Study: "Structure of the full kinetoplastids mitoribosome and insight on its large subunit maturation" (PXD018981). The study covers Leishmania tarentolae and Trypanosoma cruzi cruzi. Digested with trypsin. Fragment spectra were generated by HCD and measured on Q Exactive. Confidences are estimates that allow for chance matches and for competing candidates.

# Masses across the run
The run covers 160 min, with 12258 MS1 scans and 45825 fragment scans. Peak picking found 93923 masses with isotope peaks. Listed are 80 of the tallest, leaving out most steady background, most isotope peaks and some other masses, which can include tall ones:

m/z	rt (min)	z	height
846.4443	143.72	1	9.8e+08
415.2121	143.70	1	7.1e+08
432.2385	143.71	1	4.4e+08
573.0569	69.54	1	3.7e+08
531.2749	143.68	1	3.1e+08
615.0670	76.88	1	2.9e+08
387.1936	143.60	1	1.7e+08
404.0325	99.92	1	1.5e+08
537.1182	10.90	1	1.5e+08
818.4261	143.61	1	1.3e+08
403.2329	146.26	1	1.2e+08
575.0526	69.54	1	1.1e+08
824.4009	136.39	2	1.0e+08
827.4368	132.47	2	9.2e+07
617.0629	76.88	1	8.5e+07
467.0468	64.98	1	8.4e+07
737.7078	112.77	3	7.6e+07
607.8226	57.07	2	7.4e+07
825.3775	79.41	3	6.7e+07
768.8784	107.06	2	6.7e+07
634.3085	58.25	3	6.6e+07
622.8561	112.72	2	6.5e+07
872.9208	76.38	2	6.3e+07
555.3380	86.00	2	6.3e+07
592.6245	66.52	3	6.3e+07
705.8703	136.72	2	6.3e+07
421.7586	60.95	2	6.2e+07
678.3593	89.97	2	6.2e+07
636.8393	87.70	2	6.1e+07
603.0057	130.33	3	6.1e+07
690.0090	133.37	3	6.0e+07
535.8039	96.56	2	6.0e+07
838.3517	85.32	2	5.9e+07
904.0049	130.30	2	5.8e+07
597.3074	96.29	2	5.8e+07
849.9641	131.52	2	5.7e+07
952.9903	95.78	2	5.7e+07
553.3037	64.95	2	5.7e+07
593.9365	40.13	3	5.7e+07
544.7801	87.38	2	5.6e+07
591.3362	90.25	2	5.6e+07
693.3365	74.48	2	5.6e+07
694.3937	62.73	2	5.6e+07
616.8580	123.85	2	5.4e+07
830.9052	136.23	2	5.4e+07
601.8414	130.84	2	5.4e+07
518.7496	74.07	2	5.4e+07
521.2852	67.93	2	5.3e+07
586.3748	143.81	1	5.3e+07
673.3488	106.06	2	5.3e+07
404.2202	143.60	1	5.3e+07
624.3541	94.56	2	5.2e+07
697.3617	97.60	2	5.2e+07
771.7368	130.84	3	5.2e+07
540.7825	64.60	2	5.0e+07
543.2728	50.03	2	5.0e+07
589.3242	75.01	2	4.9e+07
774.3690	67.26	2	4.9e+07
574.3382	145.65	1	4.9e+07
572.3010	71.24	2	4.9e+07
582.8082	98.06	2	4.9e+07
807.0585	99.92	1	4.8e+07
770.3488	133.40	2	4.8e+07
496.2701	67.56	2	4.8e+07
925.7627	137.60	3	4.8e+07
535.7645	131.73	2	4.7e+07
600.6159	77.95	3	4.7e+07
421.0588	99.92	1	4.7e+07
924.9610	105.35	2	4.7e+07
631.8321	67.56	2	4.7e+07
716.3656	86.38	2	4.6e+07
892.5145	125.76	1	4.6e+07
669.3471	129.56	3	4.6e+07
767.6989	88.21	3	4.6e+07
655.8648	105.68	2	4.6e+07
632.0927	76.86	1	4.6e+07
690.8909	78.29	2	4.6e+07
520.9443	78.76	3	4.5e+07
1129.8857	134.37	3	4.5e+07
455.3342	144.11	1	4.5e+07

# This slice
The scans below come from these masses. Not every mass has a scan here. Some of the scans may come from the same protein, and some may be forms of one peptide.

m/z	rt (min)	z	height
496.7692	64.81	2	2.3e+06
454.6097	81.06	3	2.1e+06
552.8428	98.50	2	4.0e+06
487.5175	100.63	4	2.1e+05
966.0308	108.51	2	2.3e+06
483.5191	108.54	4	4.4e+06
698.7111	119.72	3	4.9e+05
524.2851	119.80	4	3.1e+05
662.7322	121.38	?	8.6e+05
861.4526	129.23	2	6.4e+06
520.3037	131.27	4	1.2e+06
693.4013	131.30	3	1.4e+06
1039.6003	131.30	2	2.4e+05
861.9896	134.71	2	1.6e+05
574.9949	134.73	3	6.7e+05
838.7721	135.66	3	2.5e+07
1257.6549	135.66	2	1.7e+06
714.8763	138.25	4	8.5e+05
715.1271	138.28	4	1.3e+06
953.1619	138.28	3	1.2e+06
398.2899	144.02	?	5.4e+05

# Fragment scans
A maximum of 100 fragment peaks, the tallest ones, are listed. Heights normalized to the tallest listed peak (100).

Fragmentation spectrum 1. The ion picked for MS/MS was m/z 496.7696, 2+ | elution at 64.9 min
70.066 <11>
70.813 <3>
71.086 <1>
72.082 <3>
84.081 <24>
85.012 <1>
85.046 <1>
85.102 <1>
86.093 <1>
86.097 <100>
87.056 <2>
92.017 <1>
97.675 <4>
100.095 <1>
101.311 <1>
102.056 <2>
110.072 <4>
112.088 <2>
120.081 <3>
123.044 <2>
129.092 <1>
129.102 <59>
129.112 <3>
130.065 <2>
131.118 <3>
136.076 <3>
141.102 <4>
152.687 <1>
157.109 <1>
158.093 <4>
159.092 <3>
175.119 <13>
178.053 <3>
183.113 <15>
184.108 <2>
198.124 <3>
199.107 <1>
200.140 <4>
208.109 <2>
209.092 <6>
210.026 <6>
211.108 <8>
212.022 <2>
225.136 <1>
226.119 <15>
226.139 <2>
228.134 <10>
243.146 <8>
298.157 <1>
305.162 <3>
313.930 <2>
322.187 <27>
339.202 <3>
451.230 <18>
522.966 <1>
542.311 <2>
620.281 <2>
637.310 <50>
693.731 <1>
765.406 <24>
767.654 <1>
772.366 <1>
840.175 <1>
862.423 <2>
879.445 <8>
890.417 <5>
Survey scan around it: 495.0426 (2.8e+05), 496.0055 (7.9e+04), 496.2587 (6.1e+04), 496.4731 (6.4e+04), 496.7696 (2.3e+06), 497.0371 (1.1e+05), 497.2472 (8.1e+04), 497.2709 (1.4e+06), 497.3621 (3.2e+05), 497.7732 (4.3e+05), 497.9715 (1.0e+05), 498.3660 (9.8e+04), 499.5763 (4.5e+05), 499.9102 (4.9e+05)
Call: LNKWEFR (very strong)
Assigned peaks: immonium L/I (86.097), y4 (637.310), y2 (322.187), immonium K-NH3 (84.081), y5 (765.406), y3 (451.230), y1 (175.119), b2 (228.134), int. NK (243.146), y6 (879.445), b2-NH3 (211.108), a2 (200.140), y1-NH3 (158.093), y2-NH3 (305.162), b3-NH3 (339.202), immonium W (159.092), immonium F (120.081), immonium R (129.112), y6-NH3 (862.423), immonium R-NH3 (112.088), b4 (542.311), y4-NH3 (620.281), immonium E (102.056), immonium N (87.056), y1-H2O (157.109)

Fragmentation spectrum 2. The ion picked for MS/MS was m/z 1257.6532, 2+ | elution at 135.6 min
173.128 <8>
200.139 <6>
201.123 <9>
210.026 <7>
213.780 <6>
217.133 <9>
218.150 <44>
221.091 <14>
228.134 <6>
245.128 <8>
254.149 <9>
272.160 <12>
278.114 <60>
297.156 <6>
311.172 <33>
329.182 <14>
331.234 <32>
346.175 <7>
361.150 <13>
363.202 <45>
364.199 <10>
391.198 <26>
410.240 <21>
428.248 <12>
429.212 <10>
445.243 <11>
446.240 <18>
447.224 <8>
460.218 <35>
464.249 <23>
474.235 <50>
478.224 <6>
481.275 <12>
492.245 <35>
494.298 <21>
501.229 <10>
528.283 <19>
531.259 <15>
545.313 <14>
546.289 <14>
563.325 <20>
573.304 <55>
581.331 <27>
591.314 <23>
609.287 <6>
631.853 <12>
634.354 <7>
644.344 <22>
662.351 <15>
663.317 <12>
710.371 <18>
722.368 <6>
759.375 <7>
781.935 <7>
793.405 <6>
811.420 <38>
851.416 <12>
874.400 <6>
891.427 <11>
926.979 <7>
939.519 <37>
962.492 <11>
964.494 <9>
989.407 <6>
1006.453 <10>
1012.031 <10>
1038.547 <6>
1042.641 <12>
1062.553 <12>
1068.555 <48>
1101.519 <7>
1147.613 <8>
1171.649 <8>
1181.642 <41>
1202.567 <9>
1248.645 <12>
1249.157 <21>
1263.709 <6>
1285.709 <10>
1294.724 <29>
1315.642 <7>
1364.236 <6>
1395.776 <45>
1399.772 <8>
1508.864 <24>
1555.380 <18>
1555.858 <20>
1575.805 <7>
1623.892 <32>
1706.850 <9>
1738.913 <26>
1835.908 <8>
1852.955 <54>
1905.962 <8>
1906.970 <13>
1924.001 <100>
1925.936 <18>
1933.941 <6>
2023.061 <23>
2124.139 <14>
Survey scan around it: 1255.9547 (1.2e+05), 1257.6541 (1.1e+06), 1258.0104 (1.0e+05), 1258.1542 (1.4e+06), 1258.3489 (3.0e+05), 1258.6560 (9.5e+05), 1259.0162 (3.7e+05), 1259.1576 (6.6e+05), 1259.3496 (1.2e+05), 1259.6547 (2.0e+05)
Call: YGGLTVANDDLTLLEKTESYIAK (very strong)
Assigned peaks: y17 (1924.001), b3 (278.114), b6-H2O (573.304), y16 (1852.955), b5-H2O (474.235), y9 (1068.555), y12 (1395.776), a4 (363.202), y2 (218.150), y10 (1181.642), y7 (811.420), y8 (939.519), b5 (492.245), y3 (331.234), y14 (1623.892), y11 (1294.724), y5 (581.331), b4 (391.198), y15 (1738.913), y13 (1508.864), y18 (2023.061), a5 (464.249), b6 (591.314), b7-H2O (644.344), p-H2O 2+ 13C (1249.157), y4 (494.298), y5-H2O (563.325), y6 (710.371), b7 (662.351), b2 (221.091), int. GGLT (329.182), y17-NH3 (1906.970), y19 2+ (1062.553), int. GLT (272.160), p-H2O 2+ (1248.645), b9 (891.427), y17 2+ (962.492), y18 2+ (1012.031), b10 (1006.453), y2-NH3 (201.123), b12-H2O (1202.567), int. GLT-H2O (254.149), y16-NH3 (1835.908), y21 2+ (1147.613), y17-H2O (1905.962), a7 (634.354), b15 (1575.805), b8-NH3 (759.375), b11-H2O (1101.519), y16 2+ (926.979), b13-H2O (1315.642), y2-H2O (200.139), int. GGL (228.134), b9-NH3 (874.400), y7-H2O (793.405)

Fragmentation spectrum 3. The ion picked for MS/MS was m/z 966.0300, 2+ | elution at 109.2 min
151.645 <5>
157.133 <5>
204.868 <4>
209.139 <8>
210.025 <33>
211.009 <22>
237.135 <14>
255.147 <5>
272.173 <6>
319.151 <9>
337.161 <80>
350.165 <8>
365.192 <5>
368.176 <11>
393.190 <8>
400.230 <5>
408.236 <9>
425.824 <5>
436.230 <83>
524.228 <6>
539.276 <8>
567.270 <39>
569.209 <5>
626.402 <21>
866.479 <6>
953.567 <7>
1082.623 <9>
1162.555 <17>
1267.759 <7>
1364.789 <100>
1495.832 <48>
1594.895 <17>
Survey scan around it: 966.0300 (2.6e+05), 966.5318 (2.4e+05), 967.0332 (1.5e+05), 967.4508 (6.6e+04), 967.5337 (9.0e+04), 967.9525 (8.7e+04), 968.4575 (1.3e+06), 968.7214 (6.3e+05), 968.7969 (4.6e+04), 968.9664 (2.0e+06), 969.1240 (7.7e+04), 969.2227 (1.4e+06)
Call: AQHVMPGKEVLDLIQPR (very strong)
Assigned peaks: y12 (1364.789), b4 (436.230), b3 (337.161), y13 (1495.832), b5 (567.270), y5 (626.402), y14 (1594.895), int. HV (237.135), int. HVM (368.176), y9 (1082.623), a4 (408.236), b3-H2O (319.151), b10 2+ (539.276), int. HV-CO (209.139), y8 (953.567), y2 (272.173), y15 2+ (866.479), y2-NH3 (255.147), y3 (400.230), int. QHV (365.192)

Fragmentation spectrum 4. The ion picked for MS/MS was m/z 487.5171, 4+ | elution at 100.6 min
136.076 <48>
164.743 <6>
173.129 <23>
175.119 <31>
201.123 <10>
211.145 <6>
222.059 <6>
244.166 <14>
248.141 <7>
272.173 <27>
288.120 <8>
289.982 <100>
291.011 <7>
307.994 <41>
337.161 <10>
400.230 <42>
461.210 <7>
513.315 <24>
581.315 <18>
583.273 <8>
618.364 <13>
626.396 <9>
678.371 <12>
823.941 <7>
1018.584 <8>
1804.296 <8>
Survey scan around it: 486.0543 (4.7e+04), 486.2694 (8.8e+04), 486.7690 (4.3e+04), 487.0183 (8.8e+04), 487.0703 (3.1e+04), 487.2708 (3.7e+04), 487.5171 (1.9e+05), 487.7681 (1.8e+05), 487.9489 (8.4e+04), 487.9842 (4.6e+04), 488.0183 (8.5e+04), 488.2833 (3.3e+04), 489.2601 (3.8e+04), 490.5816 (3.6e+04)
Compared with scan 3, this peptide measures about 15.99 Da heavier. The peaks in common include scan 3's b3, y2, y3 and y5. Shifted by that mass: scan 3's b5 to 583.273.
Call: AQHVM[Oxidation]PGKEVLDLIQPR (strong)
Assigned peaks: y3 (400.230), y1 (175.119), y2 (272.173), y4 (513.315), b3 (337.161), y5 (626.396), b5 (583.273)

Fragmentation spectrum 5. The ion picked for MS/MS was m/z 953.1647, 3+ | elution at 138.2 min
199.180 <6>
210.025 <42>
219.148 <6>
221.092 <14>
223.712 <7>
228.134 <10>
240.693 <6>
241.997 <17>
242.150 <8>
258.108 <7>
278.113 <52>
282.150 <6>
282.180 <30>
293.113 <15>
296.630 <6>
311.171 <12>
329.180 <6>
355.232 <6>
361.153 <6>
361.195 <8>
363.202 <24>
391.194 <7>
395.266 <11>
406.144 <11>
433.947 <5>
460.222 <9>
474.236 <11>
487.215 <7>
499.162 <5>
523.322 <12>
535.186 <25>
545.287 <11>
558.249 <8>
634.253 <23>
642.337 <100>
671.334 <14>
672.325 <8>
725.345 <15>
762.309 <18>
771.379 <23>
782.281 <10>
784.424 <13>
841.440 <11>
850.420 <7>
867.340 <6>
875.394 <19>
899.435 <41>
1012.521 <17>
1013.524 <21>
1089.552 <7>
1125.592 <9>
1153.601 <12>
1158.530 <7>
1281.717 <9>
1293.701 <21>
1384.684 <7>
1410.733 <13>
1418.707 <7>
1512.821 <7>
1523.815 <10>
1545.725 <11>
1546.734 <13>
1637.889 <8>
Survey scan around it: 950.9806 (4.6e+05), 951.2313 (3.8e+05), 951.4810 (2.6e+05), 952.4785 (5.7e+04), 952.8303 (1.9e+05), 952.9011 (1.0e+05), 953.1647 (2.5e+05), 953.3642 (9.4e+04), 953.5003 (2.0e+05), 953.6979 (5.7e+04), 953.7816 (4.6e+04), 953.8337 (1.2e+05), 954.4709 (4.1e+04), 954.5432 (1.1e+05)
Call: YGGLTVANDDLTLLEKTESYIAKWR isolated at M+1 (strong)
Assigned peaks: b3 (278.113), a4 (363.202), b2 (221.092), y11 (1410.733), y9 (1153.601), b5-H2O (474.236), y12 (1523.815), y10 (1281.717), y2 (361.195), b4 (391.194), y18-NH3 2+ (1089.552)

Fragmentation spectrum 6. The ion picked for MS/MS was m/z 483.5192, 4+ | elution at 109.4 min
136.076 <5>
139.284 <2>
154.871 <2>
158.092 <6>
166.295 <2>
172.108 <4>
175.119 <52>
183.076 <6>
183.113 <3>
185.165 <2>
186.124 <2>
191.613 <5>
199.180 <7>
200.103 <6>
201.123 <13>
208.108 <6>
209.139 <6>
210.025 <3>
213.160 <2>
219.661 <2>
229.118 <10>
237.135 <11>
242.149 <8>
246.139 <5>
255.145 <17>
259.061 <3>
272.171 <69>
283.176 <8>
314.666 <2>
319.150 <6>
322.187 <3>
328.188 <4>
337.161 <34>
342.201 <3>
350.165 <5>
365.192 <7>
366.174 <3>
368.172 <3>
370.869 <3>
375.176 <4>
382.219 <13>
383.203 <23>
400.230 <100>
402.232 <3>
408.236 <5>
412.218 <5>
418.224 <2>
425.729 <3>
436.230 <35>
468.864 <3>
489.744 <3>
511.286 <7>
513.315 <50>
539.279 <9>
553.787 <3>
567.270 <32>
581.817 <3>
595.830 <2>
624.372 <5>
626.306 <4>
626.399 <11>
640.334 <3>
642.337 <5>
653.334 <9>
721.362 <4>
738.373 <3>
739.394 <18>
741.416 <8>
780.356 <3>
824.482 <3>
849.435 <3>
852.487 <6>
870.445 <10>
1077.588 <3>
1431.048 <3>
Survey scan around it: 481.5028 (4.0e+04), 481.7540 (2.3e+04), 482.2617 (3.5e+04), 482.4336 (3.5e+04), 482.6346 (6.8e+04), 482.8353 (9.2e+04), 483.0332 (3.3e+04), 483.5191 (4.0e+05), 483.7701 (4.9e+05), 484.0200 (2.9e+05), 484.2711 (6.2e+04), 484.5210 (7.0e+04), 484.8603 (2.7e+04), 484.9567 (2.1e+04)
The same neutral mass as scan 3, in a different charge state and at about the same time. Recurring here: scan 3's b3, b4, b5, b10 2+, y2, y3 and y5.
Call: AQHVMPGKEVLDLIQPR (very strong)
Assigned peaks: y3 (400.230), y2 (272.171), y1 (175.119), y4 (513.315), b4 (436.230), b3 (337.161), b5 (567.270), y3-NH3 (383.203), y2-NH3 (255.145), y3-H2O (382.219), int. EV-CO (201.123), int. HV (237.135), y5 (626.399), int. EV (229.118), b10 2+ (539.279), b12 2+ (653.334), int. IQ (242.149), int. PGK (283.176), b14 3+ (511.286), int. QHV (365.192), b2 (200.103), int. HV-CO (209.139), y1-NH3 (158.092), b3-H2O (319.150), b2-NH3 (183.076), int. PGKEVL (624.372), int. PGKE (412.218), a4 (408.236), int. VLD (328.188), a2 (172.108), b8 (849.435), int. HVM (368.172), b9 2+ (489.744), int. EVL (342.201), int. GK (186.124), int. VL (213.160), b4-H2O (418.224), int. VL-CO (185.165)

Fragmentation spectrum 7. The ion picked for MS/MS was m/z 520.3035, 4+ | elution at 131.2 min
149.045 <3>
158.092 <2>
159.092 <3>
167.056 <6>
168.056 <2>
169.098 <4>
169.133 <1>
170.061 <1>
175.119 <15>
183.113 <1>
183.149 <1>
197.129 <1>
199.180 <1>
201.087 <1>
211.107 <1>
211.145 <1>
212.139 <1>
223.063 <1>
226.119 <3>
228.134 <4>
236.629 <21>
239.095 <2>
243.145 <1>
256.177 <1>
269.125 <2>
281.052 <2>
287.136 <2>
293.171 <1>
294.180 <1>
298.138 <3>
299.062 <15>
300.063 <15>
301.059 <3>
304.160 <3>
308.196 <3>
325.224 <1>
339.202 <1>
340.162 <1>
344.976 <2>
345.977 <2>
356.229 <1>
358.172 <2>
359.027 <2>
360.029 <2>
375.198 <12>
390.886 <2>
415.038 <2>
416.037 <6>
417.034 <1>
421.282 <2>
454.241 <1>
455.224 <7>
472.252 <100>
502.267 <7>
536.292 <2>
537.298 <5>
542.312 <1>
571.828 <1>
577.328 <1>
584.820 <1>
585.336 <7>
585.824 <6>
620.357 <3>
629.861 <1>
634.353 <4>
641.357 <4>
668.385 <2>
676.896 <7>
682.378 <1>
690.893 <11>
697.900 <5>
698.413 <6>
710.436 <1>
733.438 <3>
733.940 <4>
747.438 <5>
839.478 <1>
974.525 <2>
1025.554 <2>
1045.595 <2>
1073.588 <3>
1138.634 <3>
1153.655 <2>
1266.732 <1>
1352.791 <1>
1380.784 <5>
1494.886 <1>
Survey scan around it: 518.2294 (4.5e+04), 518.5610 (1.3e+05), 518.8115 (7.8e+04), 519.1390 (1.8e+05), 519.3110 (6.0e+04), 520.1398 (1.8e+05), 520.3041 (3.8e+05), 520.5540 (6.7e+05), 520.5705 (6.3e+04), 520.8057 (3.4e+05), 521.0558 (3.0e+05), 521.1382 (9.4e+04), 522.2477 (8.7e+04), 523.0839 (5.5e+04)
Relative to scan 1, this peptide measures about 1085.66 Da heavier. Recurring here: that scan's b2, b4 and y1.
Call: LNKWEFRVPPLLIPAER (very strong)
Assigned peaks: y4 (472.252), y4 2+ (236.629), y1 (175.119), y3 (375.198), b11 2+ (690.893), y5 (585.336), y4-NH3 (455.224), y6 (698.413), b9 2+ (585.824), b8 2+ (537.298), b12 2+ (747.438), b11 (1380.784), b10 2+ (634.353), int. PA (169.098), b2 (228.134), immonium W (159.092), int. PPL (308.196), y2 (304.160), b8 (1073.588), int. PAE (298.138), b7 (974.525), y1-NH3 (158.092), int. PPLL (421.282), y3-NH3 (358.172), a8 (1045.595), y2-NH3 (287.136), b9 3+ (390.886), int. VPP (294.180), y4-H2O (454.241), b3-NH3 (339.202), int. VP-CO (169.133), int. PL (211.145), int. RV (256.177), b3 (356.229), b11-NH3 2+ (682.378), b2-NH3 (211.107), y5 2+ (293.171), int. VP (197.129), int. PL-CO (183.149), int. NK (243.145), a11 (1352.791), int. AE (201.087), b4 (542.312)

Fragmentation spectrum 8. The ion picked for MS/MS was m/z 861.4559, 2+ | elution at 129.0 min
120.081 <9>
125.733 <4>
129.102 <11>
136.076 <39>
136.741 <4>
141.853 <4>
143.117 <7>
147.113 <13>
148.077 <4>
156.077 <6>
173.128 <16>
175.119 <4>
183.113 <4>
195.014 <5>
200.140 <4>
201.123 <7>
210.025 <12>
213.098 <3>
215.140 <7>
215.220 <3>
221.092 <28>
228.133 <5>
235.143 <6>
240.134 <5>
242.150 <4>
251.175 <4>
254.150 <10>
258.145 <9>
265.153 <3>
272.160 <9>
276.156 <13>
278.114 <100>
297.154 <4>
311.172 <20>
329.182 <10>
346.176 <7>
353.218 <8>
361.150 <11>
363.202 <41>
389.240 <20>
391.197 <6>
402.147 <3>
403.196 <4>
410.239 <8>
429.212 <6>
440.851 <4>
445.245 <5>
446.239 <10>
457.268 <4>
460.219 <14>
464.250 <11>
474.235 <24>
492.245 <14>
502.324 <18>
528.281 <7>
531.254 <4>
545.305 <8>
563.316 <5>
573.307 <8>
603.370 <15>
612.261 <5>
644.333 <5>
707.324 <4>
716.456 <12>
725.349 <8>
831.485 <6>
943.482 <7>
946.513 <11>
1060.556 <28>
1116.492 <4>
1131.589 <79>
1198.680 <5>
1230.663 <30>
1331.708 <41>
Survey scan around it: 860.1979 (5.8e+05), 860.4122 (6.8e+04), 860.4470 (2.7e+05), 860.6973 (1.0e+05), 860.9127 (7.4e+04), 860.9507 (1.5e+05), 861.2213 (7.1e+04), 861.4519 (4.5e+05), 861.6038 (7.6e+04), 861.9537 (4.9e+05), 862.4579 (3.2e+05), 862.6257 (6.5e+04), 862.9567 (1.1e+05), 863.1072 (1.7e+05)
Relative to scan 2, this peptide measures about 792.39 Da lighter. Recurring here: scan 2's b2, b3, b4 and b5. Moved by the same mass: scan 2's y9 to 276.156 (y2 here), y10 to 389.240 (y3 here), y11 to 502.324 (y4 here), y12 to 603.370 (y5 here), y13 to 716.456 (y6 here).
Call: YGGLTVANDDLTLLEK (very strong)
Assigned peaks: b3 (278.114), y10 (1131.589), a4 (363.202), y12 (1331.708), immonium Y (136.076), y11 (1230.663), b2 (221.092), y9 (1060.556), b5-H2O (474.235), y3 (389.240), y4 (502.324), int. TV-CO (173.128), y5 (603.370), b5 (492.245), y2 (276.156), y1 (147.113), y6 (716.456), a5 (464.250), y8 (946.513), y1-H2O (129.102), int. GGLT (329.182), int. GLT-H2O (254.150), int. GLT (272.160), y2-H2O (258.145), b6-H2O (573.307), int. LT (215.140), int. TV (201.123), y7 (831.485), b4 (391.197), int. GGL (228.133), b7-H2O (644.333), int. TV-H2O (183.113), int. TLLE (457.268)

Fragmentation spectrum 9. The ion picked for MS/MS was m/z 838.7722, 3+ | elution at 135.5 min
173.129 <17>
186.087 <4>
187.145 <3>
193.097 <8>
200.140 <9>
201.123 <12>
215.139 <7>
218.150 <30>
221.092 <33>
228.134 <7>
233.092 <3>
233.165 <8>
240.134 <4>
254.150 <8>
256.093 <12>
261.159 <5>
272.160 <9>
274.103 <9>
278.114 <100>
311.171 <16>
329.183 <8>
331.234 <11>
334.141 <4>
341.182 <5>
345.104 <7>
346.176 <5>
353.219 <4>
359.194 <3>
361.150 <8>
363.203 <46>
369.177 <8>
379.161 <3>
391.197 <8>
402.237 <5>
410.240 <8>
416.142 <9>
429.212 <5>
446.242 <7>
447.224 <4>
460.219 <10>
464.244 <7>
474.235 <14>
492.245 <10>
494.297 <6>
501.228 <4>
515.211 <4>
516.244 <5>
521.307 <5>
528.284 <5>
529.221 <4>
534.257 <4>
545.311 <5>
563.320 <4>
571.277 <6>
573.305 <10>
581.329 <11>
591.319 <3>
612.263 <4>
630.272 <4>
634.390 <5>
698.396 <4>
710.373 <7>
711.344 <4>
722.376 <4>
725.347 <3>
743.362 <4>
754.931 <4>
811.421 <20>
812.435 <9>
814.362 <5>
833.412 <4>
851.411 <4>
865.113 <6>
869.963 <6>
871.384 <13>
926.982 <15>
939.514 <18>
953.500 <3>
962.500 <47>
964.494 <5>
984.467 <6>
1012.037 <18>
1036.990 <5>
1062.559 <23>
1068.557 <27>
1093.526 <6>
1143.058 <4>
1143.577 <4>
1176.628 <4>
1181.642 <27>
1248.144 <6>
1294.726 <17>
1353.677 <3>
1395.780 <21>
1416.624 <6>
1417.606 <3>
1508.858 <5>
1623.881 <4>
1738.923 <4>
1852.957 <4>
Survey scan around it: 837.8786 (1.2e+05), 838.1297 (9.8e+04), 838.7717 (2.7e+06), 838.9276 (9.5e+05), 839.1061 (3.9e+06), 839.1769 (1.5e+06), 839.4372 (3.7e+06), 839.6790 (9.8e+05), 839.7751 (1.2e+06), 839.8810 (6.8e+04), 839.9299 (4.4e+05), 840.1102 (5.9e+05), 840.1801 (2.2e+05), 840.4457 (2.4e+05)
Same neutral mass as scan 2, at another charge and at about the same time. The peaks in common include that scan's y13, y14, y15, y16, y16 2+, y17 2+, y18 2+ and y19 2+.
Call: YGGLTVANDDLTLLEKTESYIAK (very strong)
Assigned peaks: b3 (278.114), y17 2+ (962.500), a4 (363.203), b2 (221.092), y2 (218.150), y10 (1181.642), y9 (1068.557), y19 2+ (1062.559), y12 (1395.780), y7 (811.421), y18 2+ (1012.037), y8 (939.514), y11 (1294.726), y16 2+ (926.982), b5-H2O (474.235), y2-NH3 (201.123), y3 (331.234), y5 (581.329), b5 (492.245), b6-H2O (573.305), int. GLT (272.160), int. ANDD (416.142), y2-H2O (200.140), b4 (391.197), int. GGLT (329.183), a2 (193.097), int. GLT-H2O (254.150), y6 (710.373), int. GGL (228.134), int. LT (215.139), int. NDD (345.104), y15 2+ (869.963), y4 (494.297), int. EKT-H2O (341.182), y13 (1508.858), y5-H2O (563.320), y15 (1738.923), y16 (1852.957), int. AN (186.087), y13 2+ (754.931), y12 2+ (698.396), y14 (1623.881), b6 (591.319), int. EKT (359.194), int. LT-CO (187.145), y17-H2O 2+ (953.500)

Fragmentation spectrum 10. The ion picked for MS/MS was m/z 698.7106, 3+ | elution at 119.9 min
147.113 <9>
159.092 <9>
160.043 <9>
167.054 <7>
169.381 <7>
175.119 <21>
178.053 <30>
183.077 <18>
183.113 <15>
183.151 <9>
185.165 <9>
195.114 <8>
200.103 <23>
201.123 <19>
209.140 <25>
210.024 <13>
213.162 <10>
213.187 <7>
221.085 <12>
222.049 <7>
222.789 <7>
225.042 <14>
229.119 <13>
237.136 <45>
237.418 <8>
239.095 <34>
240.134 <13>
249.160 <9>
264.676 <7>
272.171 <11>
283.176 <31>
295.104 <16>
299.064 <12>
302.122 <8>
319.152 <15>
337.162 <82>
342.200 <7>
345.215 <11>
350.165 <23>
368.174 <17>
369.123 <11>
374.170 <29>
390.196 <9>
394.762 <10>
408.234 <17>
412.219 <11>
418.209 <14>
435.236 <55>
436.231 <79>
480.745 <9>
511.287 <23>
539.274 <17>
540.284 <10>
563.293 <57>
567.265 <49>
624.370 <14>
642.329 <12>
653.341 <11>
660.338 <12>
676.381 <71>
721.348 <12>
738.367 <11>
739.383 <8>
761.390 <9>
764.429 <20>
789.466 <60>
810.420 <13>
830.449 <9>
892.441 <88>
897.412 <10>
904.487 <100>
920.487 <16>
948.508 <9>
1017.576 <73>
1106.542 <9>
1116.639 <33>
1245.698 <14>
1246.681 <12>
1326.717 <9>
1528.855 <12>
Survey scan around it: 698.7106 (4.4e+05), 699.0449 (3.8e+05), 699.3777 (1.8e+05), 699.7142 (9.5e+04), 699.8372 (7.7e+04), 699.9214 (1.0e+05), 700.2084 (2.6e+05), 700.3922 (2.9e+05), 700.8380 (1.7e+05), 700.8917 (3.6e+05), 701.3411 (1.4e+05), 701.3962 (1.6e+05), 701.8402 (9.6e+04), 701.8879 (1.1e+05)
Against scan 6, the neutral mass is about 163.06 Da heavier. Shared peaks include that scan's b2, b3, b4, b5, b10 2+ and b12 2+. Moved by the same mass: that scan's y2 to 435.236 (y3 here), y3 to 563.293 (y4 here), y4 to 676.381 (y5 here), y5 to 789.466 (y6 here).
Call: AQHVMPGKEVLDLIQPRY (very strong)
Assigned peaks: y7 (904.487), b3 (337.162), b4 (436.231), y8 (1017.576), y5 (676.381), y6 (789.466), y4 (563.293), y3 (435.236), b5 (567.265), int. HV (237.136), y9 (1116.639), int. PGK (283.176), int. HV-CO (209.140), int. PGKEV (511.287), b2 (200.103), y13 2+ (764.429), int. EV-CO (201.123), b2-NH3 (183.077), b10 2+ (539.274), int. HVM (368.174), a4 (408.234), b3-H2O (319.152), y3-NH3 (418.209), int. PGKEVL (624.370), y10 (1245.698), int. EV (229.119), b7 (721.348), b12 2+ (653.341), int. PGKE (412.219), int. VL (213.162), b17-NH3 2+ (948.508), int. VL-CO (185.165), b15 2+ (830.449), b9-H2O 2+ (480.745), int. EVL (342.200)

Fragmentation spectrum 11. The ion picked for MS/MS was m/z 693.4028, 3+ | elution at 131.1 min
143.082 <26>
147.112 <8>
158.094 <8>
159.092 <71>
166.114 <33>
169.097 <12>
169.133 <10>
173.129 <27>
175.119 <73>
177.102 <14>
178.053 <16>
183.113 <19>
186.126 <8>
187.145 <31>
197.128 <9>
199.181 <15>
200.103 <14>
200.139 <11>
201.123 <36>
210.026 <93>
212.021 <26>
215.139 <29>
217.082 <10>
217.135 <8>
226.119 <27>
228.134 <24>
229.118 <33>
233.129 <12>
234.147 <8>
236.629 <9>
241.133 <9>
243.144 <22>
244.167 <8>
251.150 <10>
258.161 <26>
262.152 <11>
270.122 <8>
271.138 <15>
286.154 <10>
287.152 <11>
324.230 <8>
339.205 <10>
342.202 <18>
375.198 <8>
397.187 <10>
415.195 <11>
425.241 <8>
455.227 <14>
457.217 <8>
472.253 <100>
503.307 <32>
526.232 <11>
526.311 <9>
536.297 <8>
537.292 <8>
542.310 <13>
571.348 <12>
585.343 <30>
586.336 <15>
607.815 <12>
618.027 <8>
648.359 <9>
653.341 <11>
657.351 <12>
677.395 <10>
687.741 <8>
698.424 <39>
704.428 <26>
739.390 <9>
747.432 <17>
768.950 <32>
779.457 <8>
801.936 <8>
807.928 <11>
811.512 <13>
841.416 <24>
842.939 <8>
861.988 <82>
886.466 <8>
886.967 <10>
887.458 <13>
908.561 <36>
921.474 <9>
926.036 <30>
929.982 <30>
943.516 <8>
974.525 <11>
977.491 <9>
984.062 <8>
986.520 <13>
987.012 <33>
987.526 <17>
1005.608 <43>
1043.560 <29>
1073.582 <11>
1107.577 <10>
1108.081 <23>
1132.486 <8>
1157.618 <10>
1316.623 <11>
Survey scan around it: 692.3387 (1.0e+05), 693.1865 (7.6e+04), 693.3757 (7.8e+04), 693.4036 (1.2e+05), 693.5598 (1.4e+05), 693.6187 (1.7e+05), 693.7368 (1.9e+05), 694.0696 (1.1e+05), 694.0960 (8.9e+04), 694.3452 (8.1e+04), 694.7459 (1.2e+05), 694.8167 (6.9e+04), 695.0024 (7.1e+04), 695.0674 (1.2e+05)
The same neutral mass as scan 7, in a different charge state and at about the same time. Recurring here: scan 7's b8 2+, b12 2+, y1, y3, y4, y4 2+, y5 and y6.
Call: LNKWEFRVPPLLIPAER (very strong)
Assigned peaks: y4 (472.253), y14 2+ (861.988), y1 (175.119), immonium W (159.092), y9 (1005.608), y6 (698.424), y8 (908.561), y13 2+ (768.950), y9 2+ (503.307), y5 (585.343), y15 2+ (926.036), y12 2+ (704.428), b2 (228.134), int. NK (243.144), b12 2+ (747.432), y4-NH3 (455.227), b4 (542.310), y7 (811.512), int. PA (169.097), a2 (200.139), b7 (974.525), b8 (1073.582), b5-H2O (653.341), int. VP-CO (169.133), b3-NH3 (339.205), y2-H2O (286.154), int. VP (197.128), y4 2+ (236.629), b8 2+ (537.292), int. PLL (324.230), y3 (375.198), y1-NH3 (158.094)

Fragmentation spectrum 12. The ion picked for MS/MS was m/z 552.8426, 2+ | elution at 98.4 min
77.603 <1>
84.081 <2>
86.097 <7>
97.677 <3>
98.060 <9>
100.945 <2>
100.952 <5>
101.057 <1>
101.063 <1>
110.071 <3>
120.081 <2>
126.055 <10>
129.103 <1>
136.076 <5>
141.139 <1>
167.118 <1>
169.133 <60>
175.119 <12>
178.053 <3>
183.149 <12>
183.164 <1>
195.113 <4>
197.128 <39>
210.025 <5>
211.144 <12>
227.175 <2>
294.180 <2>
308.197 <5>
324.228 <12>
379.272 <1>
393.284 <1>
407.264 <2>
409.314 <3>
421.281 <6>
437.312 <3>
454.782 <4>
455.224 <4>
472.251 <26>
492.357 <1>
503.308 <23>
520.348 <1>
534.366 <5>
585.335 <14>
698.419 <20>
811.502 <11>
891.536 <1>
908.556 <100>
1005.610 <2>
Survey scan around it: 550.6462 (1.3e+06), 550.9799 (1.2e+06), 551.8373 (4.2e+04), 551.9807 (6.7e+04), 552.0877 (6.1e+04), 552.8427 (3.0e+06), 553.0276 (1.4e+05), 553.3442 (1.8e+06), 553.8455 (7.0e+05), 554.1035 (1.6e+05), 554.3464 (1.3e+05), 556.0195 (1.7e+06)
Against scan 7, this peptide measures about 973.51 Da lighter. Shared peaks include that scan's y1, y4, y5 and y6. Moved by the same mass: scan 7's b11 to 407.264 (b4 here).
Call: VPPLLIPAER (very strong)
Assigned peaks: y8 (908.556), a2 (169.133), b2 (197.128), y4 (472.251), y9 2+ (503.308), y6 (698.419), y5 (585.335), y1 (175.119), int. PL-CO (183.149), int. PL (211.144), int. PLL (324.228), y7 (811.502), immonium L/I (86.097), int. PPLL (421.281), int. PPL (308.197), int. PPLLI (534.366), y4-NH3 (455.224), y8 2+ (454.782), int. PP (195.113), int. PLLI (437.312), b3 (294.180), int. LL (227.175), b4 (407.264), y9 (1005.610), a4 (379.272), int. PP-CO (167.118), b5 (520.348), y8-NH3 (891.536), a5 (492.357)

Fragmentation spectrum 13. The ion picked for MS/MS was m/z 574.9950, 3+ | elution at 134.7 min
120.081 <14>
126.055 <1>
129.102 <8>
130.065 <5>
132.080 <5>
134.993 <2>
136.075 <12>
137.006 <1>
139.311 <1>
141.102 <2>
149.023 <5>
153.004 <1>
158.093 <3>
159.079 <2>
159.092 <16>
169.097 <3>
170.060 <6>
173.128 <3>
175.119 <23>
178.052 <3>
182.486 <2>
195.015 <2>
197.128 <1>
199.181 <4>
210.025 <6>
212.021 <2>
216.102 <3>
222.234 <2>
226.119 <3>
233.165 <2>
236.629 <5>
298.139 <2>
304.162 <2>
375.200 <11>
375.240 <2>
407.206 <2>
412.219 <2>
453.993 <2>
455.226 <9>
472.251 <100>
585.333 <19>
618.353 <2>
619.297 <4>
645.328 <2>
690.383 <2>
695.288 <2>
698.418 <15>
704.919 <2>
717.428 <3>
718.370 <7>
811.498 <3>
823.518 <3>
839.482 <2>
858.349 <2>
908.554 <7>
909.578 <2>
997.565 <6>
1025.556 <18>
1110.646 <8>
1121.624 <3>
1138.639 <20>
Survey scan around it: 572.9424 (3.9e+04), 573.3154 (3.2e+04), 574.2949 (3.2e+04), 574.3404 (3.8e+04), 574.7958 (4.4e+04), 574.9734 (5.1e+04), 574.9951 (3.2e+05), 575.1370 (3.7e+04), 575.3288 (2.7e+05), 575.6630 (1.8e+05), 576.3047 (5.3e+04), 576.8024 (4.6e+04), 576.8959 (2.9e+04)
Against scan 7, the neutral mass is about 355.22 Da lighter. Recurring here: that scan's y1, y2, y3, y4, y4 2+, y5 and y6. Moved by the same mass: scan 7's b7 to 619.297 (b4 here), b8 to 718.370 (b5 here), b11 to 1025.556 (b8 here).
Call: WEFRVPPLLIPAER (very strong)
Assigned peaks: y4 (472.251), y1 (175.119), b9 (1138.639), y5 (585.333), b8 (1025.556), immonium W (159.092), y6 (698.418), immonium F (120.081), y3 (375.200), y4-NH3 (455.226), a9 (1110.646), b5 (718.370), y8 (908.554), a8 (997.565), y4 2+ (236.629), b4 (619.297), y7 (811.498), int. PA (169.097), y1-NH3 (158.093), b9-NH3 (1121.624), int. PAE (298.139), int. PA-CO (141.102), y2 (304.162), int. VP (197.128)

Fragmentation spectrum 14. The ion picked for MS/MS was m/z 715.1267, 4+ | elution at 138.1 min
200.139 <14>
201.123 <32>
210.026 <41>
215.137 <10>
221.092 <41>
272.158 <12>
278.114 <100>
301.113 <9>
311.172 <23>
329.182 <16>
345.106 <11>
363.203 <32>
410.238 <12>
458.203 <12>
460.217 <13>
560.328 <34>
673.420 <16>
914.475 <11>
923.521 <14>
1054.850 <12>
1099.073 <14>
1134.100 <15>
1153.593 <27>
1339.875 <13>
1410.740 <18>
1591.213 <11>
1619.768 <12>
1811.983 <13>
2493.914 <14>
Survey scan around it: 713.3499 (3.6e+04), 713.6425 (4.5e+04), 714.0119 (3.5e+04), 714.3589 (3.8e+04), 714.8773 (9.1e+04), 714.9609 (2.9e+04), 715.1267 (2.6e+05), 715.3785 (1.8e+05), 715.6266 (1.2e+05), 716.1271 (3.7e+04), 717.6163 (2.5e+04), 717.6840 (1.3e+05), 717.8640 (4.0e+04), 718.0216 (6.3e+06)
Call: YGGLTVANDDLTLLEKTESYIAKWR isolated at M+1 (strong)
Assigned peaks: b3 (278.114), b2 (221.092), y4 (560.328), int. TV (201.123), y9 (1153.593), y11 (1410.740), y5 (673.420), int. GGLT (329.182), y7 (923.521), int. AK (200.139), y4-NH3 2+ (272.158), int. NDD (345.106), int. LT (215.137), int. AND (301.113)

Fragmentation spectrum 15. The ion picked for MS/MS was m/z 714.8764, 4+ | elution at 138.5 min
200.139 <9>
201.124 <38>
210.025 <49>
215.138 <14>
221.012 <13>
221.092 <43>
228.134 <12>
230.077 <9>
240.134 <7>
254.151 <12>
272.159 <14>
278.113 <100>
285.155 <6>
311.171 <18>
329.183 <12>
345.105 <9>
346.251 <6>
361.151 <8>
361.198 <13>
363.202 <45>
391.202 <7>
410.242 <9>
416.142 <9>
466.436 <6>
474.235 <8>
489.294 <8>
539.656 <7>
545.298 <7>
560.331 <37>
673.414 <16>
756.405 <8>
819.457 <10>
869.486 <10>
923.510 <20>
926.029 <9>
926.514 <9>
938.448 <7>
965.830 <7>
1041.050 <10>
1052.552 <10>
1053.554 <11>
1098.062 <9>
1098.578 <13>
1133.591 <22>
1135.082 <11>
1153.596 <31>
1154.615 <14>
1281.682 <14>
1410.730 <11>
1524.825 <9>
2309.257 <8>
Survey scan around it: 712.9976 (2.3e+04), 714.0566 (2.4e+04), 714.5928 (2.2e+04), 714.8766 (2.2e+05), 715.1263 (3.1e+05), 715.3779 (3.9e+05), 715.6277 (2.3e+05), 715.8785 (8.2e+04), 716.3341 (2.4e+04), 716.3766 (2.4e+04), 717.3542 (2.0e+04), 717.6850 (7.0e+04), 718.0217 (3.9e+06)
Relative to scan 9, the neutral mass is about 342.18 Da heavier. Shared peaks include scan 9's b2, b3 and b4. Shifted by that mass: that scan's y2 to 560.331 (y4 here), y3 to 673.414 (y5 here), y5 to 923.510 (y7 here), y6 to 1052.552 (y8 here), y7 to 1153.596 (y9 here).
Call: YGGLTVANDDLTLLEKTESYIAKWR (very strong)
Assigned peaks: b3 (278.113), a4 (363.202), b2 (221.092), int. TV (201.124), y4 (560.331), y9 (1153.596), y19 2+ (1133.591), y7 (923.510), y5 (673.414), int. LT (215.138), y4-NH3 2+ (272.159), y10 (1281.682), y2 (361.198), int. GGLT (329.183), int. GGL (228.134), y8 13C (1053.554), y11 (1410.730), y17 2+ (1041.050), y6-NH3 (819.457), y8 (1052.552), y14 2+ (869.486), int. ND (230.077), int. NDD (345.105), y15 2+ (926.029), int. ANDD (416.142), int. AK (200.139), y18 2+ (1098.062), y3 (489.294), b5-H2O (474.235), b4 (391.202), int. VAN (285.155)

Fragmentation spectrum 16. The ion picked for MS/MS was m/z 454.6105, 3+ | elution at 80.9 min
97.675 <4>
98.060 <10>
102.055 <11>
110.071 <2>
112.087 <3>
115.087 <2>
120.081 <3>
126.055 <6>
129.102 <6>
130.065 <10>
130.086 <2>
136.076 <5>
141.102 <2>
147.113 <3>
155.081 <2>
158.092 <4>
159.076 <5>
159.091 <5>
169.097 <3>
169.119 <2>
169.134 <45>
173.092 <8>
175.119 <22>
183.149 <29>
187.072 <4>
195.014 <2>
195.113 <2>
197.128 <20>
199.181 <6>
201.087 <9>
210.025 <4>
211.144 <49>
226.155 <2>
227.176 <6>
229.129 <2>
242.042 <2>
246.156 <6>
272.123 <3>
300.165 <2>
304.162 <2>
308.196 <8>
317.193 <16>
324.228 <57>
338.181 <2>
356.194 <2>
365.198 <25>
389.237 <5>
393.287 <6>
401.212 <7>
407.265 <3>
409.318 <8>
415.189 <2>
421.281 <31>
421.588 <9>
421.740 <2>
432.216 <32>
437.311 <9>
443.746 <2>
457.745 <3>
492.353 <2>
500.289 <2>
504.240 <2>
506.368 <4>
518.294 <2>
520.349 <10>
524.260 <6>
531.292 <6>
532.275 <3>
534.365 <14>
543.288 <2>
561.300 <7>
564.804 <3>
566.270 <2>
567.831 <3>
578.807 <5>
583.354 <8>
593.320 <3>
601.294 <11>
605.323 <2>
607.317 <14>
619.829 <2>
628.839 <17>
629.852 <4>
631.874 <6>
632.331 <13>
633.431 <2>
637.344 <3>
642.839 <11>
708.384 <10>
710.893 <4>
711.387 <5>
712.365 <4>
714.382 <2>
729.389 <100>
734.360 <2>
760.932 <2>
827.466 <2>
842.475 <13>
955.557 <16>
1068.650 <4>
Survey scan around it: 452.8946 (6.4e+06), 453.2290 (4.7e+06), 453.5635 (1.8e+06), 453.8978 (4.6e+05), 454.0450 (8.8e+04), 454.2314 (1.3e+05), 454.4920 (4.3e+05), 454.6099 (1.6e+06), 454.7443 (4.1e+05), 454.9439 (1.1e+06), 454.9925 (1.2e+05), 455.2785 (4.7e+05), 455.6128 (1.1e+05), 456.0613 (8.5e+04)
Against scan 12, the neutral mass is about 257.14 Da heavier. The peaks in common include scan 12's b2, b4 and b5. Shifted by that mass, divided by the ion's charge: that scan's y4 to 729.389 (y6 here), y5 to 842.475 (y7 here), y6 to 955.557 (y8 here), y7 to 1068.650 (y9 here), y8 2+ to 583.354 (y10 2+ here).
Call: VPPLLIPAEREK (very strong)
Assigned peaks: y6 (729.389), int. PLL (324.228), a2 (169.134), int. PPLL (421.281), y6 2+ (365.198), b2 (197.128), y8 (955.557), int. PPLLI (534.365), y5 (632.331), y7 (842.475), immonium E (102.055), b5 (520.349), y11 3+ (421.588), int. PLLI (437.311), int. PPL (308.196), y10 2+ (583.354), y4 (561.300), y11 2+ (631.874), y1-H2O (129.102), y10 3+ (389.237), y6-NH3 (712.365), y9 (1068.650), y1 (147.113), b4 (407.265), immonium R-NH3 (112.087), y7 2+ (421.740), y4-H2O (543.288), a5 (492.353), y6-H2O 2+ (356.194), b6 (633.431), y1-NH3 (130.086)

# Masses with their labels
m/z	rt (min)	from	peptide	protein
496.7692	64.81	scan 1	LNKWEFR	Uncharacterized protein (A0A640KPI4)
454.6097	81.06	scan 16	VPPLLIPAEREK	Uncharacterized protein (A0A640KPI4)
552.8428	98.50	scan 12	VPPLLIPAER	Uncharacterized protein (A0A640KPI4)
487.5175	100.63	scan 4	AQHVM[Oxidation]PGKEVLDLIQPR	Peptidyl-prolyl cis-trans isomerase (A0A640KGD5)
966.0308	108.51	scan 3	AQHVMPGKEVLDLIQPR	Peptidyl-prolyl cis-trans isomerase (A0A640KGD5)
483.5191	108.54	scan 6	AQHVMPGKEVLDLIQPR	Peptidyl-prolyl cis-trans isomerase (A0A640KGD5)
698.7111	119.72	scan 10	AQHVMPGKEVLDLIQPRY	Peptidyl-prolyl cis-trans isomerase (A0A640KGD5)
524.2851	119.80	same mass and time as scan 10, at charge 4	AQHVMPGKEVLDLIQPRY	Peptidyl-prolyl cis-trans isomerase (A0A640KGD5)
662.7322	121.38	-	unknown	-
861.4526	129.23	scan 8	YGGLTVANDDLTLLEK	Uncharacterized protein (A0A640KPI4)
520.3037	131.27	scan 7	LNKWEFRVPPLLIPAER	Uncharacterized protein (A0A640KPI4)
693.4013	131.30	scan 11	LNKWEFRVPPLLIPAER	Uncharacterized protein (A0A640KPI4)
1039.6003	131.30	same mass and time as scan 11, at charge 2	LNKWEFRVPPLLIPAER	Uncharacterized protein (A0A640KPI4)
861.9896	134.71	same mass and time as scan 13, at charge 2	WEFRVPPLLIPAER	Uncharacterized protein (A0A640KPI4)
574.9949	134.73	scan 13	WEFRVPPLLIPAER	Uncharacterized protein (A0A640KPI4)
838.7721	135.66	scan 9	YGGLTVANDDLTLLEKTESYIAK	Uncharacterized protein (A0A640KPI4)
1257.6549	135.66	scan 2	YGGLTVANDDLTLLEKTESYIAK	Uncharacterized protein (A0A640KPI4)
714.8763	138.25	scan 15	YGGLTVANDDLTLLEKTESYIAKWR	Uncharacterized protein (A0A640KPI4)
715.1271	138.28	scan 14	YGGLTVANDDLTLLEKTESYIAKWR isolated at M+1	Uncharacterized protein (A0A640KPI4)
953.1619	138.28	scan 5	YGGLTVANDDLTLLEKTESYIAKWR isolated at M+1	Uncharacterized protein (A0A640KPI4)
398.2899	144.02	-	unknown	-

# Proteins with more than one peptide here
- Scans 1, 2, 5, 7, 8, 9, 11, 12, 13, 14, 15 and 16: 8 peptides of Uncharacterized protein (LtaPh_3032500, A0A640KPI4). These scans cover residues 159-202 of its 533 residues.
- Scans 3, 4, 6 and 10: 2 peptides of Peptidyl-prolyl cis-trans isomerase (LtaPh_2214200, A0A640KGD5). These scans cover residues 212-229 of its 229 residues.